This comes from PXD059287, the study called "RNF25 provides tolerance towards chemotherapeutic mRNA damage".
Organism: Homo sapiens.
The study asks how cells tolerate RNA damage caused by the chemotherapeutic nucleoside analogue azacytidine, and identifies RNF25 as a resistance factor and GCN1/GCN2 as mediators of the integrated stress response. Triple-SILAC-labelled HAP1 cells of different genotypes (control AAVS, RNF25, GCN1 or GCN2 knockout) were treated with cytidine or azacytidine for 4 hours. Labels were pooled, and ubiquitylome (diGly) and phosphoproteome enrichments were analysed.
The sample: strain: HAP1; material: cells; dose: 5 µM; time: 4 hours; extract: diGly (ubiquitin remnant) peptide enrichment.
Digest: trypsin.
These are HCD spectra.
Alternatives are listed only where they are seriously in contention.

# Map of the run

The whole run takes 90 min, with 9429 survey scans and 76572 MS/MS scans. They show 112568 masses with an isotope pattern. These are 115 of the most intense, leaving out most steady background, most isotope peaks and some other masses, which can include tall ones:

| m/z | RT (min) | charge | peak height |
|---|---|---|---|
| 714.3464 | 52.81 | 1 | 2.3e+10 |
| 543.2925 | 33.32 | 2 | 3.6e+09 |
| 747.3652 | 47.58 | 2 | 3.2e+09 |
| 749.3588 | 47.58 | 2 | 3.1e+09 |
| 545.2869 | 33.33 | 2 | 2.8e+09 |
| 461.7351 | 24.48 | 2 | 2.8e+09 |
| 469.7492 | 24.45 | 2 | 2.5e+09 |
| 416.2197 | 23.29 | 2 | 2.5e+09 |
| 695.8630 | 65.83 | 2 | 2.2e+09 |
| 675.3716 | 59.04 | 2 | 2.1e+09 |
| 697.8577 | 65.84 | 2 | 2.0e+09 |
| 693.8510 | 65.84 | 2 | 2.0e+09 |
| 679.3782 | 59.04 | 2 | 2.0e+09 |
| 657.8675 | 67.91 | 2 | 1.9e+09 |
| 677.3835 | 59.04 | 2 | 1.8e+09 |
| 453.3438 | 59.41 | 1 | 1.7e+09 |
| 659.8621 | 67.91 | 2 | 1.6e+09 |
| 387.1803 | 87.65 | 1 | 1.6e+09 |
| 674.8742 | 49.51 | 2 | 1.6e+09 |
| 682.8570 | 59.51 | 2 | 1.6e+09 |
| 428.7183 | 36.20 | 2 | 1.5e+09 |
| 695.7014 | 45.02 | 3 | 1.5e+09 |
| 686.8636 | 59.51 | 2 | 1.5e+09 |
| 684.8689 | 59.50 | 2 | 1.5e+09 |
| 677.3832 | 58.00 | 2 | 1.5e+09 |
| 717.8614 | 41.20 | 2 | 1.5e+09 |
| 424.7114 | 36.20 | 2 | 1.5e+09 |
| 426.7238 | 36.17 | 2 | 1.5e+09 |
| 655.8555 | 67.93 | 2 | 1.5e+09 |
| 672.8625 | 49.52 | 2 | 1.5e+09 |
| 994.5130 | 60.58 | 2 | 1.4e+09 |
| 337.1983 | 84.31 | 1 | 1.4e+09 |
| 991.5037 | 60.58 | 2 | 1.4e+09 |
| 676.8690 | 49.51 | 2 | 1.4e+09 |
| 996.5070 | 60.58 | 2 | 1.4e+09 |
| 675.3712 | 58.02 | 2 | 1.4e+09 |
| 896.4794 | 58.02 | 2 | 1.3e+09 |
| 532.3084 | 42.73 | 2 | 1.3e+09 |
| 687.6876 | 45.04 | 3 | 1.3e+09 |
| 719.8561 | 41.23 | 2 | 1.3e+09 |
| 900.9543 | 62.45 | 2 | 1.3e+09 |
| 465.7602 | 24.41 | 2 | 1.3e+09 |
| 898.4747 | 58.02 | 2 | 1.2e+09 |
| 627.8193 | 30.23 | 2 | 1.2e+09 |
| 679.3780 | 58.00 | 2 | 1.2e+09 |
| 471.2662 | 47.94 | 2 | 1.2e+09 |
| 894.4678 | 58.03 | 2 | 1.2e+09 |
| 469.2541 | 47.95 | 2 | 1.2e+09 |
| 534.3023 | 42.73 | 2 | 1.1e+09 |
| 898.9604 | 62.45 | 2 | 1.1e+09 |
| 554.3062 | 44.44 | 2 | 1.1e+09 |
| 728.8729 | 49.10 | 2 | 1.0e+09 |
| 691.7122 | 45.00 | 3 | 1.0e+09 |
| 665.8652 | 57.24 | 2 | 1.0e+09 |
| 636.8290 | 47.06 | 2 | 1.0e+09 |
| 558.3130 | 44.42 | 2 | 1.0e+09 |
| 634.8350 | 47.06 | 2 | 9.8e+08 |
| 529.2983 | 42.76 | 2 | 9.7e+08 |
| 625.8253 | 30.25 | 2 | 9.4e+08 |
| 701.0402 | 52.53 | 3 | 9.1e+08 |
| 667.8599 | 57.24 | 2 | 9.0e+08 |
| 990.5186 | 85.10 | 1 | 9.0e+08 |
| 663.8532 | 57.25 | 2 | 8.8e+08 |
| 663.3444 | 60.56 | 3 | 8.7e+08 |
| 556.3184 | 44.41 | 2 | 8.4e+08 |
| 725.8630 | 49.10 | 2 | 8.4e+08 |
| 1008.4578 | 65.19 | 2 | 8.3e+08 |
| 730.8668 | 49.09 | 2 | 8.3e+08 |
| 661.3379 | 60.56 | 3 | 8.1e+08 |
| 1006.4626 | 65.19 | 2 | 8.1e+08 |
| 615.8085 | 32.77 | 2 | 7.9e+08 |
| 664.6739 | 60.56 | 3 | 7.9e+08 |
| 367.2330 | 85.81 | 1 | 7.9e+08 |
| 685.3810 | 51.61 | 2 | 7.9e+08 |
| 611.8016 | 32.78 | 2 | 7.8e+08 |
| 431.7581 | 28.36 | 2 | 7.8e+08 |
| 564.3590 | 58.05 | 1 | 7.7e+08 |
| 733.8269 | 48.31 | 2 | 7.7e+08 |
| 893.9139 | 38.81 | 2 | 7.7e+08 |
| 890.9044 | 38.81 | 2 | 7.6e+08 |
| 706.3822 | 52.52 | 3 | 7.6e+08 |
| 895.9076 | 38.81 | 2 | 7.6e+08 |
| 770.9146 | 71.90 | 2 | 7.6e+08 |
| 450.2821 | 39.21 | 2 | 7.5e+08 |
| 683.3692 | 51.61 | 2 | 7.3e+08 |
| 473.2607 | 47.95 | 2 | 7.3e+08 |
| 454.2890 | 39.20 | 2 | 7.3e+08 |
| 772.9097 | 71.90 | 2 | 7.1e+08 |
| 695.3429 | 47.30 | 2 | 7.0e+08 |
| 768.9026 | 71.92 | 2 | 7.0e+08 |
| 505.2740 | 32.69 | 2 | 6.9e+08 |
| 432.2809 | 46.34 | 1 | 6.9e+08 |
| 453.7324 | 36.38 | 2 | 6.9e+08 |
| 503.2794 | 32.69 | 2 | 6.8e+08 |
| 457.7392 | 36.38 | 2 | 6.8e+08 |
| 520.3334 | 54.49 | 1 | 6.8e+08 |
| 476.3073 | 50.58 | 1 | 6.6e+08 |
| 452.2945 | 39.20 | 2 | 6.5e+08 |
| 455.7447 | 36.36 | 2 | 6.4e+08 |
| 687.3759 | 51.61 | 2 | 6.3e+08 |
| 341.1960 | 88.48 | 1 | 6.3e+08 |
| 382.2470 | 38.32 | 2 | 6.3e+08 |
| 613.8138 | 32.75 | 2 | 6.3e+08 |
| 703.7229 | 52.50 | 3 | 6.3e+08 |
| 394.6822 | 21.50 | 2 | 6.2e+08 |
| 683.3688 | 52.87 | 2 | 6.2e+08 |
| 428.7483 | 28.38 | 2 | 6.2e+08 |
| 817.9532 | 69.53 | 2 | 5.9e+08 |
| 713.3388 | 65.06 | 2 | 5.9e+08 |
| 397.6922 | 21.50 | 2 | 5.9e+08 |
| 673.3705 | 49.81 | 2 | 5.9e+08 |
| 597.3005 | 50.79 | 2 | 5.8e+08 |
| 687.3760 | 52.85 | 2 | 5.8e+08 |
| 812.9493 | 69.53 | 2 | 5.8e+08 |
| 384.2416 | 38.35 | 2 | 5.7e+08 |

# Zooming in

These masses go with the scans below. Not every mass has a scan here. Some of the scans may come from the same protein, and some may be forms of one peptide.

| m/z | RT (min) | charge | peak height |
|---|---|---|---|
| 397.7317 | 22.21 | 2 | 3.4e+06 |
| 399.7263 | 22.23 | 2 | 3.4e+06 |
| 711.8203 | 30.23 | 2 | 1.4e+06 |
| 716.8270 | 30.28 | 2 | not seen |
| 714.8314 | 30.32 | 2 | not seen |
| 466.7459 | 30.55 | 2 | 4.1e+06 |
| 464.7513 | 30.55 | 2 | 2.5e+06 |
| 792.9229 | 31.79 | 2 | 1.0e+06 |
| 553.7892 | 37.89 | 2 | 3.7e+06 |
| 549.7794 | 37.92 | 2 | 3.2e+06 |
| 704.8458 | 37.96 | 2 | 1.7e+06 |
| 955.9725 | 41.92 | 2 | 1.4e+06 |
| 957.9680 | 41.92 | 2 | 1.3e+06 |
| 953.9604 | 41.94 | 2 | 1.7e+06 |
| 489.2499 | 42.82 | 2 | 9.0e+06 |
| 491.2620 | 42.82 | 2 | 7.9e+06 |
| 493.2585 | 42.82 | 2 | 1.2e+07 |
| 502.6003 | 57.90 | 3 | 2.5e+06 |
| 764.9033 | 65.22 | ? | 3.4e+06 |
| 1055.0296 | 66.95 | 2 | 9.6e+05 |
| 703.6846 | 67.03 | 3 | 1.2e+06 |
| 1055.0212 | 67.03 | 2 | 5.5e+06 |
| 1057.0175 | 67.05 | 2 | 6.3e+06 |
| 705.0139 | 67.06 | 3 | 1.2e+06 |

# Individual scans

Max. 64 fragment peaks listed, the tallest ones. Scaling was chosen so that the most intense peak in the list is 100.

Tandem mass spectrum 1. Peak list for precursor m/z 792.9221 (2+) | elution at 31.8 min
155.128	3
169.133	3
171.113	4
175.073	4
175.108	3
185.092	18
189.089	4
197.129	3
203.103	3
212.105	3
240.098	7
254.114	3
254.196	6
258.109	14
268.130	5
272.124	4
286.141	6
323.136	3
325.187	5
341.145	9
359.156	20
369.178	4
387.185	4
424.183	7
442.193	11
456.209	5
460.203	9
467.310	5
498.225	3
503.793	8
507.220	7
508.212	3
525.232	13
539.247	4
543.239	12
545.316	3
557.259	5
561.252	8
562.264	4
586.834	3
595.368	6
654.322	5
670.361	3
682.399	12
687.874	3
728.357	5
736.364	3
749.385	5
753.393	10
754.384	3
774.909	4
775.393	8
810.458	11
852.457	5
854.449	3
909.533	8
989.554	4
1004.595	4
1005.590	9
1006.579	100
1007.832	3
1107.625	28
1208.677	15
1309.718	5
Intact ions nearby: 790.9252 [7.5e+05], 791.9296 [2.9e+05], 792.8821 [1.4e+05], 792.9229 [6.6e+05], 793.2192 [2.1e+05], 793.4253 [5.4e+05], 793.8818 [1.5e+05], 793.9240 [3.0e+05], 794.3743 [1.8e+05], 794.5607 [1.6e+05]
Fragment ions: 155.128 -> y1 | 254.196 -> y2 | 467.310 -> y4 | 595.368 -> y6 | 682.399 -> y7 | 810.458 -> y8 | 909.533 -> y9 | 1006.579 -> y10 | 503.793 -> y10 2+ | 1107.625 -> y11 | 1208.677 -> y12 | 1309.718 -> y13 | 175.073 -> b2 | 775.393 -> b8 | 989.554 -> y10-NH3 | 545.316 -> y11-H2O 2+ | 258.109 -> b3-H2O | 359.156 -> b4-H2O | 460.203 -> b5-H2O | 561.252 -> b6-H2O | 169.133 -> PV-CO internal | 175.108 -> TT-CO internal | 185.092 -> TT-H2O internal | 189.089 -> ST internal | 197.129 -> PV internal | 203.103 -> TT internal | 325.187 -> PVQ internal
Ranking:
1. SSTTTTPVQSGANVVK(+8), probability 99%
Protein: Transcription factor Sp2 (SP2, Q02086)

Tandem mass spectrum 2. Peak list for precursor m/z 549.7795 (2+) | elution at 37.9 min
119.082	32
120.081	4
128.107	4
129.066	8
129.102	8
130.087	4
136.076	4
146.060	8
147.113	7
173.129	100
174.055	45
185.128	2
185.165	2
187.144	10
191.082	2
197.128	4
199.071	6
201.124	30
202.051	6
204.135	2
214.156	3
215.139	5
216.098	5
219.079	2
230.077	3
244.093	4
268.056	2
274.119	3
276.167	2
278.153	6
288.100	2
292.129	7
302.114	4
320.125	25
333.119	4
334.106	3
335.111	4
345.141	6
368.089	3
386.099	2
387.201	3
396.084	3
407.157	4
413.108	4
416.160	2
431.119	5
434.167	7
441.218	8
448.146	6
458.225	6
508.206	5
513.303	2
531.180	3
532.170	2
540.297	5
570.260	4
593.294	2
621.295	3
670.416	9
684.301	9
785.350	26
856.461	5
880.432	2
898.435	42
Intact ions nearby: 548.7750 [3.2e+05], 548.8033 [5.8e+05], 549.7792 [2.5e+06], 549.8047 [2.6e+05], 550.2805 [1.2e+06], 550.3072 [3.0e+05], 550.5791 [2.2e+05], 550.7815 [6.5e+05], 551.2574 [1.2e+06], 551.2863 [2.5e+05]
Fragment ions: 147.113 -> y1 | 278.153 -> y2 | 441.218 -> y3 | 570.260 -> y4 | 684.301 -> y5 | 785.350 -> y6 | 898.435 -> y7 | 201.124 -> b2 | 129.102 -> y1-H2O | 130.087 -> y1-NH3 | 880.432 -> y7-H2O | 173.129 -> a2 | 187.144 -> IT-CO internal | 197.128 -> IT-H2O internal | 215.139 -> IT internal | 216.098 -> TN internal | 244.093 -> NE internal | 345.141 -> TNE internal | 407.157 -> NEY internal | 458.225 -> ITNE internal | 508.206 -> TNEY internal | 136.076 -> imm Y
Ranking:
1. TVITNEYMK, probability 99%
Protein: Phosphatidylinositol transfer protein alpha isoform (PITPNA, Q00169)

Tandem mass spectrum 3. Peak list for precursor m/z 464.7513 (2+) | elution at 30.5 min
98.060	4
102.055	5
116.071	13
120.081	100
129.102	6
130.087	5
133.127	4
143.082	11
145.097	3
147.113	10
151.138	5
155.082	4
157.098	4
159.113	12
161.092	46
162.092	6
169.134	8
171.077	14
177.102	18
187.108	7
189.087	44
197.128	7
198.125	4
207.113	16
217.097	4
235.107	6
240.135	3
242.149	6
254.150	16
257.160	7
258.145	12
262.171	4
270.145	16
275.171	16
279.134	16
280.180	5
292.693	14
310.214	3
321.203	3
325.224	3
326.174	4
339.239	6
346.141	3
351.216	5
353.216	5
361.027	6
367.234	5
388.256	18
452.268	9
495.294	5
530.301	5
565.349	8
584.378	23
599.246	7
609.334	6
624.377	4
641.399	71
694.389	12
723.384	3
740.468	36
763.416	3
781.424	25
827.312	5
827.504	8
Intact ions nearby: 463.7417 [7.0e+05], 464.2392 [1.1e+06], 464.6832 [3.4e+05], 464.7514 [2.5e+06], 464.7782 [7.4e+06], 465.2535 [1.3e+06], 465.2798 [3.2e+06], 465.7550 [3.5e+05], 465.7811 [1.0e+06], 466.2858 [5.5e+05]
Fragment ions: 151.138 -> y1 | 280.180 -> y2 | 351.216 -> y3 | 452.268 -> y4 | 565.349 -> y5 | 694.389 -> y6 | 781.424 -> y7 | 235.107 -> b2 | 133.127 -> y1-H2O | 262.171 -> y2-H2O | 763.416 -> y7-H2O | 217.097 -> b2-H2O | 346.141 -> b3-H2O | 207.113 -> a2 | 102.055 -> imm E | 120.081 -> imm F
Ranking:
1. FSELTAEK(+4), probability 99%
Protein: T-complex protein 1 subunit epsilon (CCT5, P48643)

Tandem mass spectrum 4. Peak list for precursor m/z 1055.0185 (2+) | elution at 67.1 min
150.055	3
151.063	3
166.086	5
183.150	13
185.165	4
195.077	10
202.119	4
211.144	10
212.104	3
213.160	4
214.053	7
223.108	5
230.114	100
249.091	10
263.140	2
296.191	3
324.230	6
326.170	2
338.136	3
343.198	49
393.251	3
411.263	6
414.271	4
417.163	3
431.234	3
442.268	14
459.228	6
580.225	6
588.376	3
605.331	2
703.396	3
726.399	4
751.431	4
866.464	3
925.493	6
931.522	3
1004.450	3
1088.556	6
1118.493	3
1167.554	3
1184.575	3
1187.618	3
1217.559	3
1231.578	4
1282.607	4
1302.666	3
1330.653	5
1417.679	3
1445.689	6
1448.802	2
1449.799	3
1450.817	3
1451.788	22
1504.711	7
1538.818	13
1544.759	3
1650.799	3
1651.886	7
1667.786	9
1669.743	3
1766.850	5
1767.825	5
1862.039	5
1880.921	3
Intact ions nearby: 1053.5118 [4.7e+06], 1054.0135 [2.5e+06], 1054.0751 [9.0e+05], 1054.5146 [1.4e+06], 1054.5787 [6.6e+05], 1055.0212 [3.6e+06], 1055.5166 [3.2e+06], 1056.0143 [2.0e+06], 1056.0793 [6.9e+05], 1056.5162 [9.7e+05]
Fragment ions: 166.086 -> y1 | 223.108 -> y2 | 338.136 -> y3 | 925.493 -> y8 | 1088.556 -> y9 | 1187.618 -> y10 | 1302.666 -> y11 | 1417.679 -> y12 | 1504.711 -> y13 | 1667.786 -> y14 | 1766.850 -> y15 | 230.114 -> b2 | 343.198 -> b3 | 442.268 -> b4 | 605.331 -> b5 | 212.104 -> b2-H2O | 326.170 -> b3-NH3 | 1004.450 -> b9-NH3 | 202.119 -> a2 | 414.271 -> a4 | 185.165 -> IV-CO internal | 213.160 -> IV internal | 263.140 -> VY internal | 296.191 -> YK(+4) internal | 417.163 -> SDDV internal
Ranking:
1. TQIVYSDDVYK(+4)ENLVDGF, probability 99%
Protein: Negative elongation factor E (NELFE, P18615)

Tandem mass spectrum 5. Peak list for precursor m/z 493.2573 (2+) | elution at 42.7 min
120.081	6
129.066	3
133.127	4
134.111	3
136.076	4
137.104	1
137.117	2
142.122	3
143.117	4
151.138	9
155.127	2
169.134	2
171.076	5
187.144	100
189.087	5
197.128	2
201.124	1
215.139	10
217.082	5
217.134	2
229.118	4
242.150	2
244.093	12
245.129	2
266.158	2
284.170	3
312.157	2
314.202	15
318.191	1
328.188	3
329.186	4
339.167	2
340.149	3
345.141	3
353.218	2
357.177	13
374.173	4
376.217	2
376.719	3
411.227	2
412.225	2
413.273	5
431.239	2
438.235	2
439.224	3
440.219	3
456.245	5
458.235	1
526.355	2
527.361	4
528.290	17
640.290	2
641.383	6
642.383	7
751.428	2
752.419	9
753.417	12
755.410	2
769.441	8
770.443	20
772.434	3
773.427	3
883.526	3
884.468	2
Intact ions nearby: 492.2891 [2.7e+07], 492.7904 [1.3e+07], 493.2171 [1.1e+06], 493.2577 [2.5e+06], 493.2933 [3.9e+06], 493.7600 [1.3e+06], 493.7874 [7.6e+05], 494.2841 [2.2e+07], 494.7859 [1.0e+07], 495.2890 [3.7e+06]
Fragment ions: 155.127 -> y1 | 284.170 -> y2 | 431.239 -> y3 | 528.290 -> y4 | 641.383 -> y5 | 769.441 -> y6 | 884.468 -> y7 | 217.082 -> b2 | 345.141 -> b3 | 137.117 -> y1-H2O | 266.158 -> y2-H2O | 751.428 -> y6-H2O | 752.419 -> y6-NH3 | 376.217 -> y6-H2O 2+ | 440.219 -> b4-H2O | 189.087 -> a2 | 357.177 -> DQL internal | 374.173 -> PFE internal | 120.081 -> imm F
Ranking:
1. TDQLPFEK(+8), probability 99%
Protein: Dual specificity protein phosphatase 12 (DUSP12, Q9UNI6)

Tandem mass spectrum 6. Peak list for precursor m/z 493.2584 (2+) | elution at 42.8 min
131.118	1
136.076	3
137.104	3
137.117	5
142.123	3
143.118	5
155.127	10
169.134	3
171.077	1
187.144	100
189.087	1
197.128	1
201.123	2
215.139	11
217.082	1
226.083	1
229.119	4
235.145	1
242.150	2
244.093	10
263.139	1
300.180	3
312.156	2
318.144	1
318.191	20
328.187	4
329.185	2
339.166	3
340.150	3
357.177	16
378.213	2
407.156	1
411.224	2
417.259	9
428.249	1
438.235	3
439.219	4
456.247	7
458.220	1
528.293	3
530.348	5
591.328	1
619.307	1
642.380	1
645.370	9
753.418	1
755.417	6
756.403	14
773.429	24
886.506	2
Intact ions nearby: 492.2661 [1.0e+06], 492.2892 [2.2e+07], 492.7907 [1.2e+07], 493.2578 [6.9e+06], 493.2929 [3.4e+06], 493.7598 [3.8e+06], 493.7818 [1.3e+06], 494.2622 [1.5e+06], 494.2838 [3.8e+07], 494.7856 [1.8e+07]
Fragment ions: none made
Ranking: none found

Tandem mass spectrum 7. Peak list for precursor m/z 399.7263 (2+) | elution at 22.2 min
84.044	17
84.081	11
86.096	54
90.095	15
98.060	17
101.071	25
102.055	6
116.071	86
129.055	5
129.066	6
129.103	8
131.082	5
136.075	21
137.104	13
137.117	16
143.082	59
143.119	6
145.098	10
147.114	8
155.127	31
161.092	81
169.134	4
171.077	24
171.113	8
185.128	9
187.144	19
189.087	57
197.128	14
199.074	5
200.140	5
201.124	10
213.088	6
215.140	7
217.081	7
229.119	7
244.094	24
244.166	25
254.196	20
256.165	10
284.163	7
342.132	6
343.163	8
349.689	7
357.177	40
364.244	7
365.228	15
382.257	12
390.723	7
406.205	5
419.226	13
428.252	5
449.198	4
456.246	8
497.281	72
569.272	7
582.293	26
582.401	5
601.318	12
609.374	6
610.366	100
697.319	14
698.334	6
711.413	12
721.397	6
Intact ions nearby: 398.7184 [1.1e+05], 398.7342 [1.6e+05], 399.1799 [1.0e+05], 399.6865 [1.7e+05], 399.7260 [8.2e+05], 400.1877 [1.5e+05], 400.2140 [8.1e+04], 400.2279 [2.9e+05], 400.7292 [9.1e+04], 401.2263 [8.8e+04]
Fragment ions: 155.127 -> y1 | 254.196 -> y2 | 382.257 -> y3 | 497.281 -> y4 | 610.366 -> y5 | 711.413 -> y6 | 189.087 -> b2 | 137.117 -> y1-H2O | 364.244 -> y3-H2O | 365.228 -> y3-NH3 | 171.077 -> b2-H2O | 284.163 -> b3-H2O | 161.092 -> a2 | 390.723 -> parent-H2O 2+ | 187.144 -> TL-CO internal | 197.128 -> TL-H2O internal | 201.124 -> LD-CO internal | 215.140 -> TL internal | 229.119 -> LD internal | 244.094 -> DQ internal | 343.163 -> DQV internal | 357.177 -> LDQ internal | 456.246 -> LDQV internal | 84.044 -> imm Q-NH3 | 86.096 -> imm L/I | 101.071 -> imm Q
Ranking:
1. STLDQVK(+8), probability 99%
Protein: Zinc finger matrin-type protein 2 (ZMAT2, Q96NC0)

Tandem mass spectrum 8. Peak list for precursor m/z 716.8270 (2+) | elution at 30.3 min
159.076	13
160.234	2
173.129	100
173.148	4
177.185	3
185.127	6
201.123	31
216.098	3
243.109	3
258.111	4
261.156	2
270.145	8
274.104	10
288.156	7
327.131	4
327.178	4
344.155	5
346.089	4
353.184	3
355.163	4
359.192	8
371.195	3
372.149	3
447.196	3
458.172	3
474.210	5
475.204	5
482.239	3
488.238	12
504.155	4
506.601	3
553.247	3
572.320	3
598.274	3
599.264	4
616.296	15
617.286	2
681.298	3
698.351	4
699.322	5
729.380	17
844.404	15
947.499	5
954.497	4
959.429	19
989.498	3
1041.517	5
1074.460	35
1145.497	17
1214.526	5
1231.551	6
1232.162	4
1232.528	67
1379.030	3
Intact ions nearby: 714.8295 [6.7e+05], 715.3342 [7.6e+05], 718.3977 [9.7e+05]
Fragment ions: 185.127 -> y1 | 488.238 -> y4 | 616.296 -> y5 | 729.380 -> y6 | 844.404 -> y7 | 959.429 -> y8 | 1145.497 -> y10 | 1232.528 -> y11 | 201.123 -> b2 | 288.156 -> b3 | 359.192 -> b4 | 1074.460 -> b10 | 598.274 -> y5-H2O | 599.264 -> y5-NH3 | 1214.526 -> y11-H2O | 270.145 -> b3-H2O | 173.129 -> a2 | 159.076 -> SA internal | 258.111 -> QE internal | 274.104 -> SAD internal | 346.089 -> DDD internal | 353.184 -> LQE-H2O internal | 371.195 -> LQE internal
Ranking:
1. SISADDDLQESSR(+10), probability 99%
Protein: Negative elongation factor E (NELFE, P18615)

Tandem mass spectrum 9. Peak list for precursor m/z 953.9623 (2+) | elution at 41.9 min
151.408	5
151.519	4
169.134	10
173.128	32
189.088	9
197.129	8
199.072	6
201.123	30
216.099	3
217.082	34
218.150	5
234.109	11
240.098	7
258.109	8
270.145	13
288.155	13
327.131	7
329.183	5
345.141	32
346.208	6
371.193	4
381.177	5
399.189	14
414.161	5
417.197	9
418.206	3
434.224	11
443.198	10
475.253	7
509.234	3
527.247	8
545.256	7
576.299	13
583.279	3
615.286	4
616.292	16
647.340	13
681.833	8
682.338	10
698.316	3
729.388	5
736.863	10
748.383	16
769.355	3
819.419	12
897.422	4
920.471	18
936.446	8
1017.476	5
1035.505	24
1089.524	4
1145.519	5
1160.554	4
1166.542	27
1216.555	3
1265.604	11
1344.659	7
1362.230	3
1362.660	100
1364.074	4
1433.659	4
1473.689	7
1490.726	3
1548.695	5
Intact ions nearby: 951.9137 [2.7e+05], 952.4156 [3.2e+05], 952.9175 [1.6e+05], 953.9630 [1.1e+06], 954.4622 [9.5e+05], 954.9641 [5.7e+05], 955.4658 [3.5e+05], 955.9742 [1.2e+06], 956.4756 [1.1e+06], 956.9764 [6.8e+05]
Fragment ions: 218.150 -> y2 | 346.208 -> y3 | 475.253 -> y4 | 576.299 -> y5 | 647.340 -> y6 | 748.383 -> y7 | 819.419 -> y8 | 920.471 -> y9 | 1035.505 -> y10 | 1166.542 -> y11 | 1265.604 -> y12 | 1362.660 -> y13 | 681.833 -> y13 2+ | 1490.726 -> y14 | 201.123 -> b2 | 288.155 -> b3 | 417.197 -> b4 | 545.256 -> b5 | 329.183 -> y3-NH3 | 1017.476 -> y10-H2O | 1344.659 -> y13-H2O | 1473.689 -> y14-NH3 | 736.863 -> y14-H2O 2+ | 270.145 -> b3-H2O | 399.189 -> b4-H2O | 527.247 -> b5-H2O | 173.128 -> a2 | 169.134 -> PV-CO internal | 189.088 -> SE-CO internal | 197.129 -> PV internal | 199.072 -> SE-H2O internal | 217.082 -> SE internal | 240.098 -> EQ-H2O internal | 258.109 -> EQ internal | 327.131 -> SEQ-H2O internal | 345.141 -> SEQ internal | 443.198 -> PVMD internal | 615.286 -> PVMDTA internal | 682.338 -> y13 2+ M+1
Ranking:
1. SLSEQPVMDTATATEQAK, probability 99%
Protein: Negative elongation factor E (NELFE, P18615)

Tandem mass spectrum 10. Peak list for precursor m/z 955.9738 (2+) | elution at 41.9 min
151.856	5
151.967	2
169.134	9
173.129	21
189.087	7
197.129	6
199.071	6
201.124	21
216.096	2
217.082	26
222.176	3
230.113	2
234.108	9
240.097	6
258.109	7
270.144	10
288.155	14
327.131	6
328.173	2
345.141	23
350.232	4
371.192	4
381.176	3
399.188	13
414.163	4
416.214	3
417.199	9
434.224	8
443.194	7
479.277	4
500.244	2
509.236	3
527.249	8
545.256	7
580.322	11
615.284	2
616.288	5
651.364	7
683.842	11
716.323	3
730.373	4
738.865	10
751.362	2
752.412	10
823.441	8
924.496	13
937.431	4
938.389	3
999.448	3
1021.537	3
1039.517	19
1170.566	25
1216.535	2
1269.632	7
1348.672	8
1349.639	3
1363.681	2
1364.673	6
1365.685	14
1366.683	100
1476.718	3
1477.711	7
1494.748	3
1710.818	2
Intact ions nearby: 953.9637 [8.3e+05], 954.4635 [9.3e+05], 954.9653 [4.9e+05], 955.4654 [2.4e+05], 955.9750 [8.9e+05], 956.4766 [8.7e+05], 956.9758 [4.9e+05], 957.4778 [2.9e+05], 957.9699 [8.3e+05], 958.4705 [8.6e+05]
Relative to scan 9, this peptide measures about 4.02 Da heavier. The peaks in common include scan 9's b2, b3, b4 and b5. Shifted by that mass: that scan's y2 to 222.176, y3 to 350.232, y4 to 479.277, y5 to 580.322, y6 to 651.364.
Fragment ions: 222.176 -> y2 | 350.232 -> y3 | 479.277 -> y4 | 580.322 -> y5 | 651.364 -> y6 | 752.412 -> y7 | 823.441 -> y8 | 924.496 -> y9 | 1039.517 -> y10 | 1170.566 -> y11 | 1269.632 -> y12 | 1366.683 -> y13 | 683.842 -> y13 2+ | 1494.748 -> y14 | 1710.818 -> y16 | 201.124 -> b2 | 288.155 -> b3 | 417.199 -> b4 | 545.256 -> b5 | 1348.672 -> y13-H2O | 1349.639 -> y13-NH3 | 1476.718 -> y14-H2O | 1477.711 -> y14-NH3 | 738.865 -> y14-H2O 2+ | 270.144 -> b3-H2O | 399.188 -> b4-H2O | 527.249 -> b5-H2O | 173.129 -> a2 | 169.134 -> PV-CO internal | 189.087 -> SE-CO internal | 197.129 -> PV internal | 199.071 -> SE-H2O internal | 217.082 -> SE internal | 230.113 -> EQ-CO internal | 240.097 -> EQ-H2O internal | 258.109 -> EQ internal | 327.131 -> SEQ-H2O internal | 345.141 -> SEQ internal | 443.194 -> PVMD internal | 615.284 -> PVMDTA internal
Ranking:
1. SLSEQPVMDTATATEQAK(+4), probability 99%
Protein: Negative elongation factor E (NELFE, P18615)

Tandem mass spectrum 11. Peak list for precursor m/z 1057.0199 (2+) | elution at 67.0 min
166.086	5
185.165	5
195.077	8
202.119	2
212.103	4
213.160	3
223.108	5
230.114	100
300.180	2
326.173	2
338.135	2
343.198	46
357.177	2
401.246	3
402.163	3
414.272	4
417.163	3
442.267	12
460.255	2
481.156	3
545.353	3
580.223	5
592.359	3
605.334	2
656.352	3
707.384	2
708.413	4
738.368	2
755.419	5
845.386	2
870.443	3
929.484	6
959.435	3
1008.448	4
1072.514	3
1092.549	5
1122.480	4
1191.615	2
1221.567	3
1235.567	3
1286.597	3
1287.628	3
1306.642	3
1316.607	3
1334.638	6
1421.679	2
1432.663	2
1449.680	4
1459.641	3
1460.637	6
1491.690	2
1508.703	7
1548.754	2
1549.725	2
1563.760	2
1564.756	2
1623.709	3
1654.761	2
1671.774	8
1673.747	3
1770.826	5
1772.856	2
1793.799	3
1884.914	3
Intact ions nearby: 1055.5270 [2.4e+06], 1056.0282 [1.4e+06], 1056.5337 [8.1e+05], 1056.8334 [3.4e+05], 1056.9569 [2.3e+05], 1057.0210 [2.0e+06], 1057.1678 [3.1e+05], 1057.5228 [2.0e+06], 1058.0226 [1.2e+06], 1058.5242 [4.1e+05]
Relative to scan 4, the neutral mass is about 4.00 Da heavier. The peaks in common include scan 4's b2, b3, b4, b5, y1, y2 and y3. Shifted by that mass: scan 4's y8 to 929.484, y9 to 1092.549, y10 to 1191.615, y11 to 1306.642, y12 to 1421.679.
Fragment ions: 166.086 -> y1 | 223.108 -> y2 | 338.135 -> y3 | 929.484 -> y8 | 1092.549 -> y9 | 1191.615 -> y10 | 1306.642 -> y11 | 1421.679 -> y12 | 1508.703 -> y13 | 1671.774 -> y14 | 1770.826 -> y15 | 230.114 -> b2 | 343.198 -> b3 | 442.267 -> b4 | 605.334 -> b5 | 212.103 -> b2-H2O | 326.173 -> b3-NH3 | 1432.663 -> b12-NH3 | 202.119 -> a2 | 414.272 -> a4 | 185.165 -> IV-CO internal | 213.160 -> IV internal | 300.180 -> YK(+8) internal | 357.177 -> ENL internal | 417.163 -> SDDV internal | 481.156 -> YSDD internal
Ranking:
1. TQIVYSDDVYK(+8)ENLVDGF, probability 99%
Protein: Negative elongation factor E (NELFE, P18615)

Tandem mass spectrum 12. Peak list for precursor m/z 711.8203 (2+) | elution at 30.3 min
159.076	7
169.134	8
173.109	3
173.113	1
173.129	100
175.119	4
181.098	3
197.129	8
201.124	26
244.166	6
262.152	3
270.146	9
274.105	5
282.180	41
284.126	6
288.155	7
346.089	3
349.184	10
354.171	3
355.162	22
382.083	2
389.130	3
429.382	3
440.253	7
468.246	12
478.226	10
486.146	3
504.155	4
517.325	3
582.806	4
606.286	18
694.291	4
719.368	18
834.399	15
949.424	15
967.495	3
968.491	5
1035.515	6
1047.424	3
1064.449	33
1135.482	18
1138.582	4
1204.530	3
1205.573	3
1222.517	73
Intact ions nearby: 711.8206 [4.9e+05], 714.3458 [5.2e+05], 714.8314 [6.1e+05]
Relative to scan 8, this peptide measures about 10.01 Da lighter. The peaks in common include that scan's b2 and b3. Shifted by that mass: that scan's y1 to 175.119, y4 to 478.226, y5 to 606.286, y6 to 719.368, y7 to 834.399.
Fragment ions: 175.119 -> y1 | 262.152 -> y2 | 349.184 -> y3 | 478.226 -> y4 | 606.286 -> y5 | 719.368 -> y6 | 834.399 -> y7 | 949.424 -> y8 | 1064.449 -> y9 | 1135.482 -> y10 | 1222.517 -> y11 | 201.124 -> b2 | 288.155 -> b3 | 1047.424 -> y9-NH3 | 270.146 -> b3-H2O | 173.129 -> a2 | 159.076 -> SA internal | 274.105 -> SAD internal | 346.089 -> DDD internal | 389.130 -> SADD internal
Ranking:
1. SISADDDLQESSR, probability 99%
Protein: Negative elongation factor E (NELFE, P18615)

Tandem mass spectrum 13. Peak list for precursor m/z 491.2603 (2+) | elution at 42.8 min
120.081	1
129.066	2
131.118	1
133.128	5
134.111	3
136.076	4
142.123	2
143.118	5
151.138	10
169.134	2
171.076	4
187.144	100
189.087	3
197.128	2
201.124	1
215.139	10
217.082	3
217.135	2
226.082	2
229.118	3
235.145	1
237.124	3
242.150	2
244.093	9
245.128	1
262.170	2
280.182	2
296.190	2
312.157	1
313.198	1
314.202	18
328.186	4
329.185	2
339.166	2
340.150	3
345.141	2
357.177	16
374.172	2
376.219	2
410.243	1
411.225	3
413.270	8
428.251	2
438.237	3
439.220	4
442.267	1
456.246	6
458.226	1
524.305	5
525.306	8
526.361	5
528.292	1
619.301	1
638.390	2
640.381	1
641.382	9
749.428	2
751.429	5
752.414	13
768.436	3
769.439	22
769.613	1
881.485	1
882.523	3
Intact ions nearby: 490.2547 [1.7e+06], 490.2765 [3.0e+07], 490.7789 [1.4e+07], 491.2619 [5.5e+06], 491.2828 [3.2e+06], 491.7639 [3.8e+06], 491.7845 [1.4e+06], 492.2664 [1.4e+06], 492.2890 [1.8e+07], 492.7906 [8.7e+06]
Relative to scan 5, this peptide measures about 3.99 Da lighter. Shared peaks include that scan's b2 and b3. Moved by the same mass: scan 5's y1 to 151.138, y2 to 280.182, y4 to 524.305.
Fragment ions: 151.138 -> y1 | 280.182 -> y2 | 524.305 -> y4 | 217.082 -> b2 | 345.141 -> b3 | 458.226 -> b4 | 133.128 -> y1-H2O | 134.111 -> y1-NH3 | 262.170 -> y2-H2O | 189.087 -> a2 | 120.081 -> imm F
Ranking:
1. TDQLPFEK(+4), probability 65%
Protein: Dual specificity protein phosphatase 12 (DUSP12, Q9UNI6), if the peptide is right

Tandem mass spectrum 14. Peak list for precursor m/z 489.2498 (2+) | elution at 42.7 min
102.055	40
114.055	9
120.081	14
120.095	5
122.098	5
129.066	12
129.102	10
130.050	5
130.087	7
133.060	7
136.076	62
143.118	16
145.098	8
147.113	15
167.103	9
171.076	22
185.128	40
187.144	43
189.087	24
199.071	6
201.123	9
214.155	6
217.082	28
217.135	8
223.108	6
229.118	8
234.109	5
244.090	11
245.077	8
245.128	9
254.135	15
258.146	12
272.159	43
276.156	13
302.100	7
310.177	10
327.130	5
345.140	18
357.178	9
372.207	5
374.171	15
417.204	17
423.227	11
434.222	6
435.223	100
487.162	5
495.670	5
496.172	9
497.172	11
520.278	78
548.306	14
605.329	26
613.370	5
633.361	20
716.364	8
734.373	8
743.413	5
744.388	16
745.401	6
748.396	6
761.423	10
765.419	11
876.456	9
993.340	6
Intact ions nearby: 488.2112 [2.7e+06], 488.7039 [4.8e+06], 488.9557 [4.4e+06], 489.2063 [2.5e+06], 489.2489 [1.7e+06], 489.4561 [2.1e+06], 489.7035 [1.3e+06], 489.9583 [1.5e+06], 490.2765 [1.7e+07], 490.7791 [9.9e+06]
Against scan 5, the neutral mass is about 8.01 Da lighter. Recurring here: that scan's b2 and b3. Moved by the same mass: scan 5's y1 to 147.113, y2 to 276.156, y3 to 423.227, y4 to 520.278, y5 to 633.361.
Fragment ions: 147.113 -> y1 | 276.156 -> y2 | 423.227 -> y3 | 520.278 -> y4 | 633.361 -> y5 | 761.423 -> y6 | 876.456 -> y7 | 217.082 -> b2 | 345.140 -> b3 | 129.102 -> y1-H2O | 130.087 -> y1-NH3 | 258.146 -> y2-H2O | 743.413 -> y6-H2O | 744.388 -> y6-NH3 | 372.207 -> y6-H2O 2+ | 199.071 -> b2-H2O | 327.130 -> b3-H2O | 189.087 -> a2 | 357.178 -> DQL internal | 374.171 -> PFE internal | 102.055 -> imm E | 120.081 -> imm F
Ranking:
1. TDQLPFEK, probability 99%
Protein: Dual specificity protein phosphatase 12 (DUSP12, Q9UNI6)

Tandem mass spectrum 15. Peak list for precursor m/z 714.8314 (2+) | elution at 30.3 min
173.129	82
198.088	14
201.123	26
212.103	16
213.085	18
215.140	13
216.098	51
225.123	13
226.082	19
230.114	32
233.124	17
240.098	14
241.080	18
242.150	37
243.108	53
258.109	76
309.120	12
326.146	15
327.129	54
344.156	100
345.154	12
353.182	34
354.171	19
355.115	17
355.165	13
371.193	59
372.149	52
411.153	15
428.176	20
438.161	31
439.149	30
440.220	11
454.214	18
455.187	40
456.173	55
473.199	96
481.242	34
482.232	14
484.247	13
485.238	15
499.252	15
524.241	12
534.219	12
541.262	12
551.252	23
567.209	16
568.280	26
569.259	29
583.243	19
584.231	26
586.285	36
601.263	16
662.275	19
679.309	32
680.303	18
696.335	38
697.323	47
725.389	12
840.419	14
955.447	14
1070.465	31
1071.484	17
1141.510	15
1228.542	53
Relative to scan 12, the neutral mass is about 6.02 Da heavier. The peaks in common include that scan's b2. Shifted by that mass: scan 12's y4 to 484.247, y6 to 725.389, y7 to 840.419, y8 to 955.447, y9 to 1070.465.
Fragment ions: 484.247 -> y4 | 725.389 -> y6 | 840.419 -> y7 | 955.447 -> y8 | 1070.465 -> y9 | 1141.510 -> y10 | 1228.542 -> y11 | 201.123 -> b2 | 173.129 -> a2
Ranking:
1. SISADDDLQESSR(+6), probability 90%
Protein: Negative elongation factor E (NELFE, P18615)

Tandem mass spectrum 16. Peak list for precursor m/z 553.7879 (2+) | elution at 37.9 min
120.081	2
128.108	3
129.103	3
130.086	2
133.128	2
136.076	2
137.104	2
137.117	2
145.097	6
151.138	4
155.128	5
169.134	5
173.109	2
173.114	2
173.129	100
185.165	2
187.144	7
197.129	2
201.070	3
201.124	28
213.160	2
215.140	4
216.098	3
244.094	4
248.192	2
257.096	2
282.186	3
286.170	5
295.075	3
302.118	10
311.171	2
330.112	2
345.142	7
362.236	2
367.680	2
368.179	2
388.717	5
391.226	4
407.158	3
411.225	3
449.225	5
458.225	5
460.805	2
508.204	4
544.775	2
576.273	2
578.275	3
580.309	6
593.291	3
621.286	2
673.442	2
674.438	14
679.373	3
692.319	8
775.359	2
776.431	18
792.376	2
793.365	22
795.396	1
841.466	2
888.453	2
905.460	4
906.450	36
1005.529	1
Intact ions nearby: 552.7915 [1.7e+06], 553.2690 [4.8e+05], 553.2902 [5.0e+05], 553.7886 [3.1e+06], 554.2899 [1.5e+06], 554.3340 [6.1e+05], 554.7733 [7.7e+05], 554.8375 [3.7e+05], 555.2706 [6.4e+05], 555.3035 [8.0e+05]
Against scan 2, this peptide measures about 8.02 Da heavier. Shared peaks include scan 2's b2. Moved by the same mass: scan 2's y1 to 155.128, y2 to 286.170, y3 to 449.225, y4 to 578.275, y5 to 692.319.
Fragment ions: 155.128 -> y1 | 286.170 -> y2 | 449.225 -> y3 | 578.275 -> y4 | 692.319 -> y5 | 793.365 -> y6 | 906.450 -> y7 | 1005.529 -> y8 | 201.124 -> b2 | 137.117 -> y1-H2O | 775.359 -> y6-H2O | 888.453 -> y7-H2O | 173.129 -> a2 | 544.775 -> parent-H2O 2+ | 185.165 -> VI-CO internal | 187.144 -> IT-CO internal | 197.129 -> IT-H2O internal | 213.160 -> VI internal | 215.140 -> IT internal | 216.098 -> TN internal | 244.094 -> NE internal | 345.142 -> TNE internal | 407.158 -> NEY internal | 458.225 -> ITNE internal | 508.204 -> TNEY internal | 136.076 -> imm Y
Ranking:
1. TVITNEYMK(+8), probability 99%
Protein: Phosphatidylinositol transfer protein alpha isoform (PITPNA, Q00169)

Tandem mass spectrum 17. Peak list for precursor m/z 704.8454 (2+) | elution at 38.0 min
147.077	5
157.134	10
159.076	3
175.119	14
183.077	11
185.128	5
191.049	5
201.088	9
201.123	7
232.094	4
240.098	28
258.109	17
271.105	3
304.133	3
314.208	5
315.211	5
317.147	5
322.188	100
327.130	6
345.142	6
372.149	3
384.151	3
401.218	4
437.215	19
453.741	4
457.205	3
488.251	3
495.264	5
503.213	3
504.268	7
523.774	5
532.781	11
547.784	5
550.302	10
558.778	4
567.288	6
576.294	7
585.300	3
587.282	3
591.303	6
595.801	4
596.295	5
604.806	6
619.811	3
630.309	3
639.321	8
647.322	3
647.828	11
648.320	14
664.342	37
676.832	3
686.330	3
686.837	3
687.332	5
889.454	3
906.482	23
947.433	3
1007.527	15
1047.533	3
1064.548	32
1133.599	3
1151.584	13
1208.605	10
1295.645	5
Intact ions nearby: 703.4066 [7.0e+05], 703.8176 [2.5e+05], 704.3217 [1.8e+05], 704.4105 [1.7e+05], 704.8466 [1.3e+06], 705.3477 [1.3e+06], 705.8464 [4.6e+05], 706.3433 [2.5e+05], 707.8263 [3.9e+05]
Fragment ions: 175.119 -> y1 | 322.188 -> y2 | 437.215 -> y3 | 550.302 -> y4 | 664.342 -> y5 | 906.482 -> y6 | 453.741 -> y6 2+ | 1007.527 -> y7 | 504.268 -> y7 2+ | 1064.548 -> y8 | 532.781 -> y8 2+ | 1151.584 -> y9 | 576.294 -> y9 2+ | 1208.605 -> y10 | 604.806 -> y10 2+ | 1295.645 -> y11 | 648.320 -> y11 2+ | 201.088 -> b2 | 258.109 -> b3 | 345.142 -> b4 | 503.213 -> b6 | 647.322 -> y5-NH3 | 889.454 -> y6-NH3 | 495.264 -> y7-H2O 2+ | 1047.533 -> y8-NH3 | 523.774 -> y8-H2O 2+ | 567.288 -> y9-H2O 2+ | 595.801 -> y10-H2O 2+ | 596.295 -> y10-NH3 2+ | 639.321 -> y11-H2O 2+ | 183.077 -> b2-H2O | 240.098 -> b3-H2O | 327.130 -> b4-H2O | 384.151 -> b5-H2O | 317.147 -> a4 | 159.076 -> GT internal | 232.094 -> SGS internal | 401.218 -> GTK(gg) internal | 488.251 -> SGTK(gg) internal | 585.300 -> K(gg)NLD internal
Ranking:
1. (ac)-ASGSGTK(gg)NLDFR, probability 99%
Protein: Zinc finger matrin-type protein 2 (ZMAT2, Q96NC0)

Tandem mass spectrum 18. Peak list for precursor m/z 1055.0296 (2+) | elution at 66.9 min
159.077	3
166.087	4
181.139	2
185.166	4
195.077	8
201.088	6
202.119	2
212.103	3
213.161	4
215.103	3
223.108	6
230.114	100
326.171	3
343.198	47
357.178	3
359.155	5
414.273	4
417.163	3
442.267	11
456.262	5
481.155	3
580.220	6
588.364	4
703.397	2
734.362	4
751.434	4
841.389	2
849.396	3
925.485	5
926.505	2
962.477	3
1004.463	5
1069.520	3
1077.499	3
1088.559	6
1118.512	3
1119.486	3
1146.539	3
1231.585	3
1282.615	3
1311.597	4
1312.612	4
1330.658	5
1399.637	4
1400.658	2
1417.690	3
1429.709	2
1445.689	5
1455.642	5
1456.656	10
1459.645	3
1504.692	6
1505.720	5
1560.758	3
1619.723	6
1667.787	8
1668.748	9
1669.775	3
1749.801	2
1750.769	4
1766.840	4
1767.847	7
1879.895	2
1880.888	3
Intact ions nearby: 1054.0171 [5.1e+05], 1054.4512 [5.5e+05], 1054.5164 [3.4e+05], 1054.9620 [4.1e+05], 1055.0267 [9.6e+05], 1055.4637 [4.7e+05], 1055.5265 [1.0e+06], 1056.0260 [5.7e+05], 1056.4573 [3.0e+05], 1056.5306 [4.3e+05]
The same precursor as scan 4 and at about the same time. Recurring here: scan 4's y1, y2, y8, y9, y12, y13, y14 and y15.
Fragment ions: 166.087 -> y1 | 223.108 -> y2 | 925.485 -> y8 | 1088.559 -> y9 | 1417.690 -> y12 | 1504.692 -> y13 | 1667.787 -> y14 | 1766.840 -> y15 | 230.114 -> b2 | 343.198 -> b3 | 442.267 -> b4 | 1445.689 -> b12 | 1400.658 -> y12-NH3 | 1749.801 -> y15-NH3 | 212.103 -> b2-H2O | 326.171 -> b3-NH3 | 1004.463 -> b9-NH3 | 202.119 -> a2 | 414.273 -> a4 | 185.166 -> IV-CO internal | 213.161 -> IV internal | 215.103 -> DV internal | 357.178 -> ENL internal | 417.163 -> SDDV internal | 481.155 -> YSDD internal | 1767.847 -> y15 M+1
Ranking:
1. TQIVYSDDVYK(+4)ENLVDGF, probability 90%
Protein: Negative elongation factor E (NELFE, P18615)

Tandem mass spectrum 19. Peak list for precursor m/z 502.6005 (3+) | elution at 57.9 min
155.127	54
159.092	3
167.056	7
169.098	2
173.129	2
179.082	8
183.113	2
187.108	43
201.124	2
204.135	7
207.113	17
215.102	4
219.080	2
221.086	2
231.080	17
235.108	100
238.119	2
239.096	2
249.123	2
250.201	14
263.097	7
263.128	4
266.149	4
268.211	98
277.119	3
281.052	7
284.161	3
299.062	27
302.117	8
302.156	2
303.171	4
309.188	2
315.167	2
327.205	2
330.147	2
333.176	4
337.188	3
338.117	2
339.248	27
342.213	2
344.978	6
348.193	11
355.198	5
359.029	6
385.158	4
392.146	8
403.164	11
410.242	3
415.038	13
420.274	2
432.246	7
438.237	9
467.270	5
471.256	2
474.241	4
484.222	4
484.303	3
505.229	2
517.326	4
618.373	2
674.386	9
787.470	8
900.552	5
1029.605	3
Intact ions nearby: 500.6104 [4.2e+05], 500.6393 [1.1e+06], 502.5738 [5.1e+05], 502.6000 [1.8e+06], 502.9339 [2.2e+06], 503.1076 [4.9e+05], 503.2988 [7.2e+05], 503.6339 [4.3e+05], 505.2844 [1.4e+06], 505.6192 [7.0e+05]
Fragment ions: 204.135 -> y2 | 333.176 -> y3 | 432.246 -> y4 | 674.386 -> y5 | 787.470 -> y6 | 900.552 -> y7 | 1029.605 -> y8 | 215.102 -> b2 | 315.167 -> y3-H2O | 187.108 -> a2
Ranking:
1. DVDFELIK(gg)VEGK, probability 90%
Protein: T-complex protein 1 subunit epsilon (CCT5, P48643)

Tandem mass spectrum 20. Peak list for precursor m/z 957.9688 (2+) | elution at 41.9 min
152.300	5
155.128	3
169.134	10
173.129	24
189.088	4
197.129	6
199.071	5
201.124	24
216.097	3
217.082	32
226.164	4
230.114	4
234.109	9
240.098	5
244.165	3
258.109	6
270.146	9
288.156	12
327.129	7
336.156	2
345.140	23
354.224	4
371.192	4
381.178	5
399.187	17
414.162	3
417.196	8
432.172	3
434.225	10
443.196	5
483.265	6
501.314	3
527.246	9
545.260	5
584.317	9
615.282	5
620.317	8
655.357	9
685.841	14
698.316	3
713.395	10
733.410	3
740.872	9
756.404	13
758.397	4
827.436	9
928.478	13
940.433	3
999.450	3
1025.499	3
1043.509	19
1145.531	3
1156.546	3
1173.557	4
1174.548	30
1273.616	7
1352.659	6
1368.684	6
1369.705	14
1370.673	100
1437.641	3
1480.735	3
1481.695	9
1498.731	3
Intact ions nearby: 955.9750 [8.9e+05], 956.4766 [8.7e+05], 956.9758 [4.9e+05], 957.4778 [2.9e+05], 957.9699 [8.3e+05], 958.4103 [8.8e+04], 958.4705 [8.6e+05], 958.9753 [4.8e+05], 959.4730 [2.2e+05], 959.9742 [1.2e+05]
Relative to scan 9, this peptide measures about 8.01 Da heavier. Recurring here: scan 9's b2, b3, b4 and b5. Moved by the same mass: that scan's y2 to 226.164, y3 to 354.224, y4 to 483.265, y5 to 584.317, y6 to 655.357.
Fragment ions: 155.128 -> y1 | 226.164 -> y2 | 354.224 -> y3 | 483.265 -> y4 | 584.317 -> y5 | 655.357 -> y6 | 756.404 -> y7 | 827.436 -> y8 | 928.478 -> y9 | 1043.509 -> y10 | 1174.548 -> y11 | 1273.616 -> y12 | 1370.673 -> y13 | 685.841 -> y13 2+ | 1498.731 -> y14 | 201.124 -> b2 | 288.156 -> b3 | 417.196 -> b4 | 545.260 -> b5 | 1025.499 -> y10-H2O | 1156.546 -> y11-H2O | 1352.659 -> y13-H2O | 1480.735 -> y14-H2O | 1481.695 -> y14-NH3 | 740.872 -> y14-H2O 2+ | 270.146 -> b3-H2O | 399.187 -> b4-H2O | 527.246 -> b5-H2O | 173.129 -> a2 | 169.134 -> PV-CO internal | 189.088 -> SE-CO internal | 197.129 -> PV internal | 199.071 -> SE-H2O internal | 217.082 -> SE internal | 230.114 -> EQ-CO internal | 240.098 -> EQ-H2O internal | 258.109 -> EQ internal | 327.129 -> SEQ-H2O internal | 345.140 -> SEQ internal | 443.196 -> PVMD internal | 615.282 -> PVMDTA internal
Ranking:
1. SLSEQPVMDTATATEQAK(+8), probability 99%
Protein: Negative elongation factor E (NELFE, P18615)

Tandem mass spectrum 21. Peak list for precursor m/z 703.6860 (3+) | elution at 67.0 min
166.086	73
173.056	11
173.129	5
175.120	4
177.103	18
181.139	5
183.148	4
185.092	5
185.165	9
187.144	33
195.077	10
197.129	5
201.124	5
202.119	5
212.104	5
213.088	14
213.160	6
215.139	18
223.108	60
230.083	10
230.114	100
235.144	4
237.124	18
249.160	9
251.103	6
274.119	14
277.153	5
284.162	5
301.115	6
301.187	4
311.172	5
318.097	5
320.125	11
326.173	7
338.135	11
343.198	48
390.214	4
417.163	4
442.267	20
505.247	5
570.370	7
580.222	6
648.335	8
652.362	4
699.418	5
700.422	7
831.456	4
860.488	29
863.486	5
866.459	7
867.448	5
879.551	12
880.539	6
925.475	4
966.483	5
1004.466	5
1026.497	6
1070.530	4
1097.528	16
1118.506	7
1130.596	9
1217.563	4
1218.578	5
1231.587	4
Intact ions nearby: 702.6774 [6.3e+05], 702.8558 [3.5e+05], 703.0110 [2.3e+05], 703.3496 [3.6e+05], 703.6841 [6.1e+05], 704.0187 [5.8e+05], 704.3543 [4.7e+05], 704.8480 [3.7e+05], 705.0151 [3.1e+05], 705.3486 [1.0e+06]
Same neutral mass as scan 18, in a different charge state and at about the same time. Shared peaks include scan 18's b2, b3, b4, y1 and y2.
Fragment ions: 166.086 -> y1 | 223.108 -> y2 | 338.135 -> y3 | 230.114 -> b2 | 343.198 -> b3 | 442.267 -> b4 | 320.125 -> y3-H2O | 212.104 -> b2-H2O | 213.088 -> b2-NH3 | 326.173 -> b3-NH3 | 1004.466 -> b9-NH3 | 202.119 -> a2 | 173.056 -> DG internal | 185.165 -> IV-CO internal | 213.160 -> IV internal | 251.103 -> YS internal | 417.163 -> SDDV internal
Ranking:
1. TQIVYSDDVYK(+4)ENLVDGF, probability 90%
Protein: Negative elongation factor E (NELFE, P18615)

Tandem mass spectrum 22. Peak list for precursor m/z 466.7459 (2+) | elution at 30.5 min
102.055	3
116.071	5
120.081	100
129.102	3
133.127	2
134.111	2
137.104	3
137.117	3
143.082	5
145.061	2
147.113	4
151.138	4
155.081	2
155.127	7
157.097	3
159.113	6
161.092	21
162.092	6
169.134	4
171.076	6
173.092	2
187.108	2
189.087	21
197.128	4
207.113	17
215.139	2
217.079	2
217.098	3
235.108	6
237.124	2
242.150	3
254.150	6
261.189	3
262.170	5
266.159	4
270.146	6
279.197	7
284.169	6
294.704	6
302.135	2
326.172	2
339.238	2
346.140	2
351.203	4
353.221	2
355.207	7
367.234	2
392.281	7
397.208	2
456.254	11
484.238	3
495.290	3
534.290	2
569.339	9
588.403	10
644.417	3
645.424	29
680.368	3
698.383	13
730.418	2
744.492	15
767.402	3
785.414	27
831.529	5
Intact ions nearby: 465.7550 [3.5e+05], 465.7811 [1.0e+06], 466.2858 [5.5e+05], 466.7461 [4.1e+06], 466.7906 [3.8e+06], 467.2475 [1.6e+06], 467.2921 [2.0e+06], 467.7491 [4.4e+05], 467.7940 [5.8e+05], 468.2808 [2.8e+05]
Against scan 3, the neutral mass is about 3.99 Da heavier. The peaks in common include scan 3's b2. Shifted by that mass: that scan's y1 to 155.127, y2 to 284.169, y3 to 355.207, y4 to 456.254, y5 to 569.339.
Fragment ions: 155.127 -> y1 | 284.169 -> y2 | 355.207 -> y3 | 456.254 -> y4 | 569.339 -> y5 | 698.383 -> y6 | 785.414 -> y7 | 235.108 -> b2 | 137.117 -> y1-H2O | 266.159 -> y2-H2O | 680.368 -> y6-H2O | 767.402 -> y7-H2O | 217.098 -> b2-H2O | 346.140 -> b3-H2O | 207.113 -> a2 | 155.081 -> TA-H2O internal | 173.092 -> TA internal | 197.128 -> LT-H2O internal | 215.139 -> LT internal | 302.135 -> TAE internal | 102.055 -> imm E | 120.081 -> imm F
Ranking:
1. FSELTAEK(+8), probability 99%
Protein: T-complex protein 1 subunit epsilon (CCT5, P48643)

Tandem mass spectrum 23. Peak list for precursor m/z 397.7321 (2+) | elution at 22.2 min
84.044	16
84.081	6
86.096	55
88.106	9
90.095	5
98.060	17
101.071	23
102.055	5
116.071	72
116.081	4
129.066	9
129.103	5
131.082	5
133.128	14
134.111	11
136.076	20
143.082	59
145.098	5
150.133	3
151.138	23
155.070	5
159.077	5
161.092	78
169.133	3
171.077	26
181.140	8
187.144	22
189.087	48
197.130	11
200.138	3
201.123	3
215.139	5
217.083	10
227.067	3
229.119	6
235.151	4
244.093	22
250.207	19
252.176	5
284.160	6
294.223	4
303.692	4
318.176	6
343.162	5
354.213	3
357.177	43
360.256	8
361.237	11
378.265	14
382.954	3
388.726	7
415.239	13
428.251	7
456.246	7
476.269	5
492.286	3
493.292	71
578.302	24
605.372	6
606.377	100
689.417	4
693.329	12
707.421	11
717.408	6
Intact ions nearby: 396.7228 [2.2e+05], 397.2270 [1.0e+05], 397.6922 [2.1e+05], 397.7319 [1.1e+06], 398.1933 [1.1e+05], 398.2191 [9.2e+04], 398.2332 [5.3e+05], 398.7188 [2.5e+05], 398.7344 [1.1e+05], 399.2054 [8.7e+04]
Compared with scan 7, this peptide measures about 3.99 Da lighter. Recurring here: that scan's b2. Shifted by that mass: that scan's y1 to 151.138, y2 to 250.207, y3 to 378.265, y4 to 493.292, y5 to 606.377.
Fragment ions: 151.138 -> y1 | 250.207 -> y2 | 378.265 -> y3 | 493.292 -> y4 | 606.377 -> y5 | 303.692 -> y5 2+ | 707.421 -> y6 | 354.213 -> y6 2+ | 189.087 -> b2 | 133.128 -> y1-H2O | 134.111 -> y1-NH3 | 360.256 -> y3-H2O | 361.237 -> y3-NH3 | 476.269 -> y4-NH3 | 689.417 -> y6-H2O | 171.077 -> b2-H2O | 284.160 -> b3-H2O | 161.092 -> a2 | 388.726 -> parent-H2O 2+ | 187.144 -> TL-CO internal | 197.130 -> TL-H2O internal | 201.123 -> LD-CO internal | 215.139 -> TL internal | 229.119 -> LD internal | 244.093 -> DQ internal | 343.162 -> DQV internal | 357.177 -> LDQ internal | 456.246 -> LDQV internal | 84.044 -> imm Q-NH3 | 86.096 -> imm L/I | 101.071 -> imm Q
Ranking:
1. STLDQVK(+4), probability 99%
Protein: Zinc finger matrin-type protein 2 (ZMAT2, Q96NC0)

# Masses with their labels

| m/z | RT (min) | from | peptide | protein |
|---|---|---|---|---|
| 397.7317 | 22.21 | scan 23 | STLDQVK(+4) | ZMAT2 |
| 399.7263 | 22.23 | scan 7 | STLDQVK(+8) | ZMAT2 |
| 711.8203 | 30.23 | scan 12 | SISADDDLQESSR | NELFE |
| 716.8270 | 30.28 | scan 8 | SISADDDLQESSR(+10) | NELFE |
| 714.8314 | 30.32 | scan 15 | SISADDDLQESSR(+6) | NELFE |
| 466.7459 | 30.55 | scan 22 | FSELTAEK(+8) | CCT5 |
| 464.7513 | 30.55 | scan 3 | FSELTAEK(+4) | CCT5 |
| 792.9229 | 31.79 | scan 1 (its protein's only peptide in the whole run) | SSTTTTPVQSGANVVK(+8) | SP2 (rests on one peptide) |
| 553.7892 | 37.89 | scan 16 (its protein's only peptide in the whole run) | TVITNEYMK(+8) | PITPNA (rests on one peptide) |
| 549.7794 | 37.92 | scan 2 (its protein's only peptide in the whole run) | TVITNEYMK | PITPNA (rests on one peptide) |
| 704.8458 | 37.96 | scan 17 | (ac)-ASGSGTK(gg)NLDFR | ZMAT2 |
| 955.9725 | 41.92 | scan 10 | SLSEQPVMDTATATEQAK(+4) | NELFE |
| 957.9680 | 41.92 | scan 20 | SLSEQPVMDTATATEQAK(+8) | NELFE |
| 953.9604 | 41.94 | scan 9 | SLSEQPVMDTATATEQAK | NELFE |
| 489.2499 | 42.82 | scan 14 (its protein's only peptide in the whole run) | TDQLPFEK | DUSP12 (rests on one peptide) |
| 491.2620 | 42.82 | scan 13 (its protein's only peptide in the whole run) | TDQLPFEK(+4) (uncertain) | DUSP12, if the peptide is right (rests on one peptide) |
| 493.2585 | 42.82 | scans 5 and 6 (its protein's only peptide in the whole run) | TDQLPFEK(+8) | DUSP12 (rests on one peptide) |
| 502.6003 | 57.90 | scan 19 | DVDFELIK(gg)VEGK | CCT5 |
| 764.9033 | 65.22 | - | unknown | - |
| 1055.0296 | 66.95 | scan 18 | TQIVYSDDVYK(+4)ENLVDGF | NELFE |
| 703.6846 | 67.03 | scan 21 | TQIVYSDDVYK(+4)ENLVDGF | NELFE |
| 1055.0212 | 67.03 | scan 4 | TQIVYSDDVYK(+4)ENLVDGF | NELFE |
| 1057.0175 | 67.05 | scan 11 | TQIVYSDDVYK(+8)ENLVDGF | NELFE |
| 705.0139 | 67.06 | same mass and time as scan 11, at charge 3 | TQIVYSDDVYK(+8)ENLVDGF | NELFE |

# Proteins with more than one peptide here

- Scans 3, 19 and 22: 2 peptides of T-complex protein 1 subunit epsilon (CCT5, P48643). These scans cover residues 203-214 and 345-352 of its 541 residues.
- Scans 4, 8, 9, 10, 11, 12, 15, 18, 20 and 21: 3 peptides of Negative elongation factor E (NELFE, P18615). These scans cover residues 49-66, 113-125 and 363-380 of its 380 residues.
- Scans 7, 17 and 23: 2 peptides of Zinc finger matrin-type protein 2 (ZMAT2, Q96NC0). These scans cover residues 2-13 and 117-123 of its 199 residues.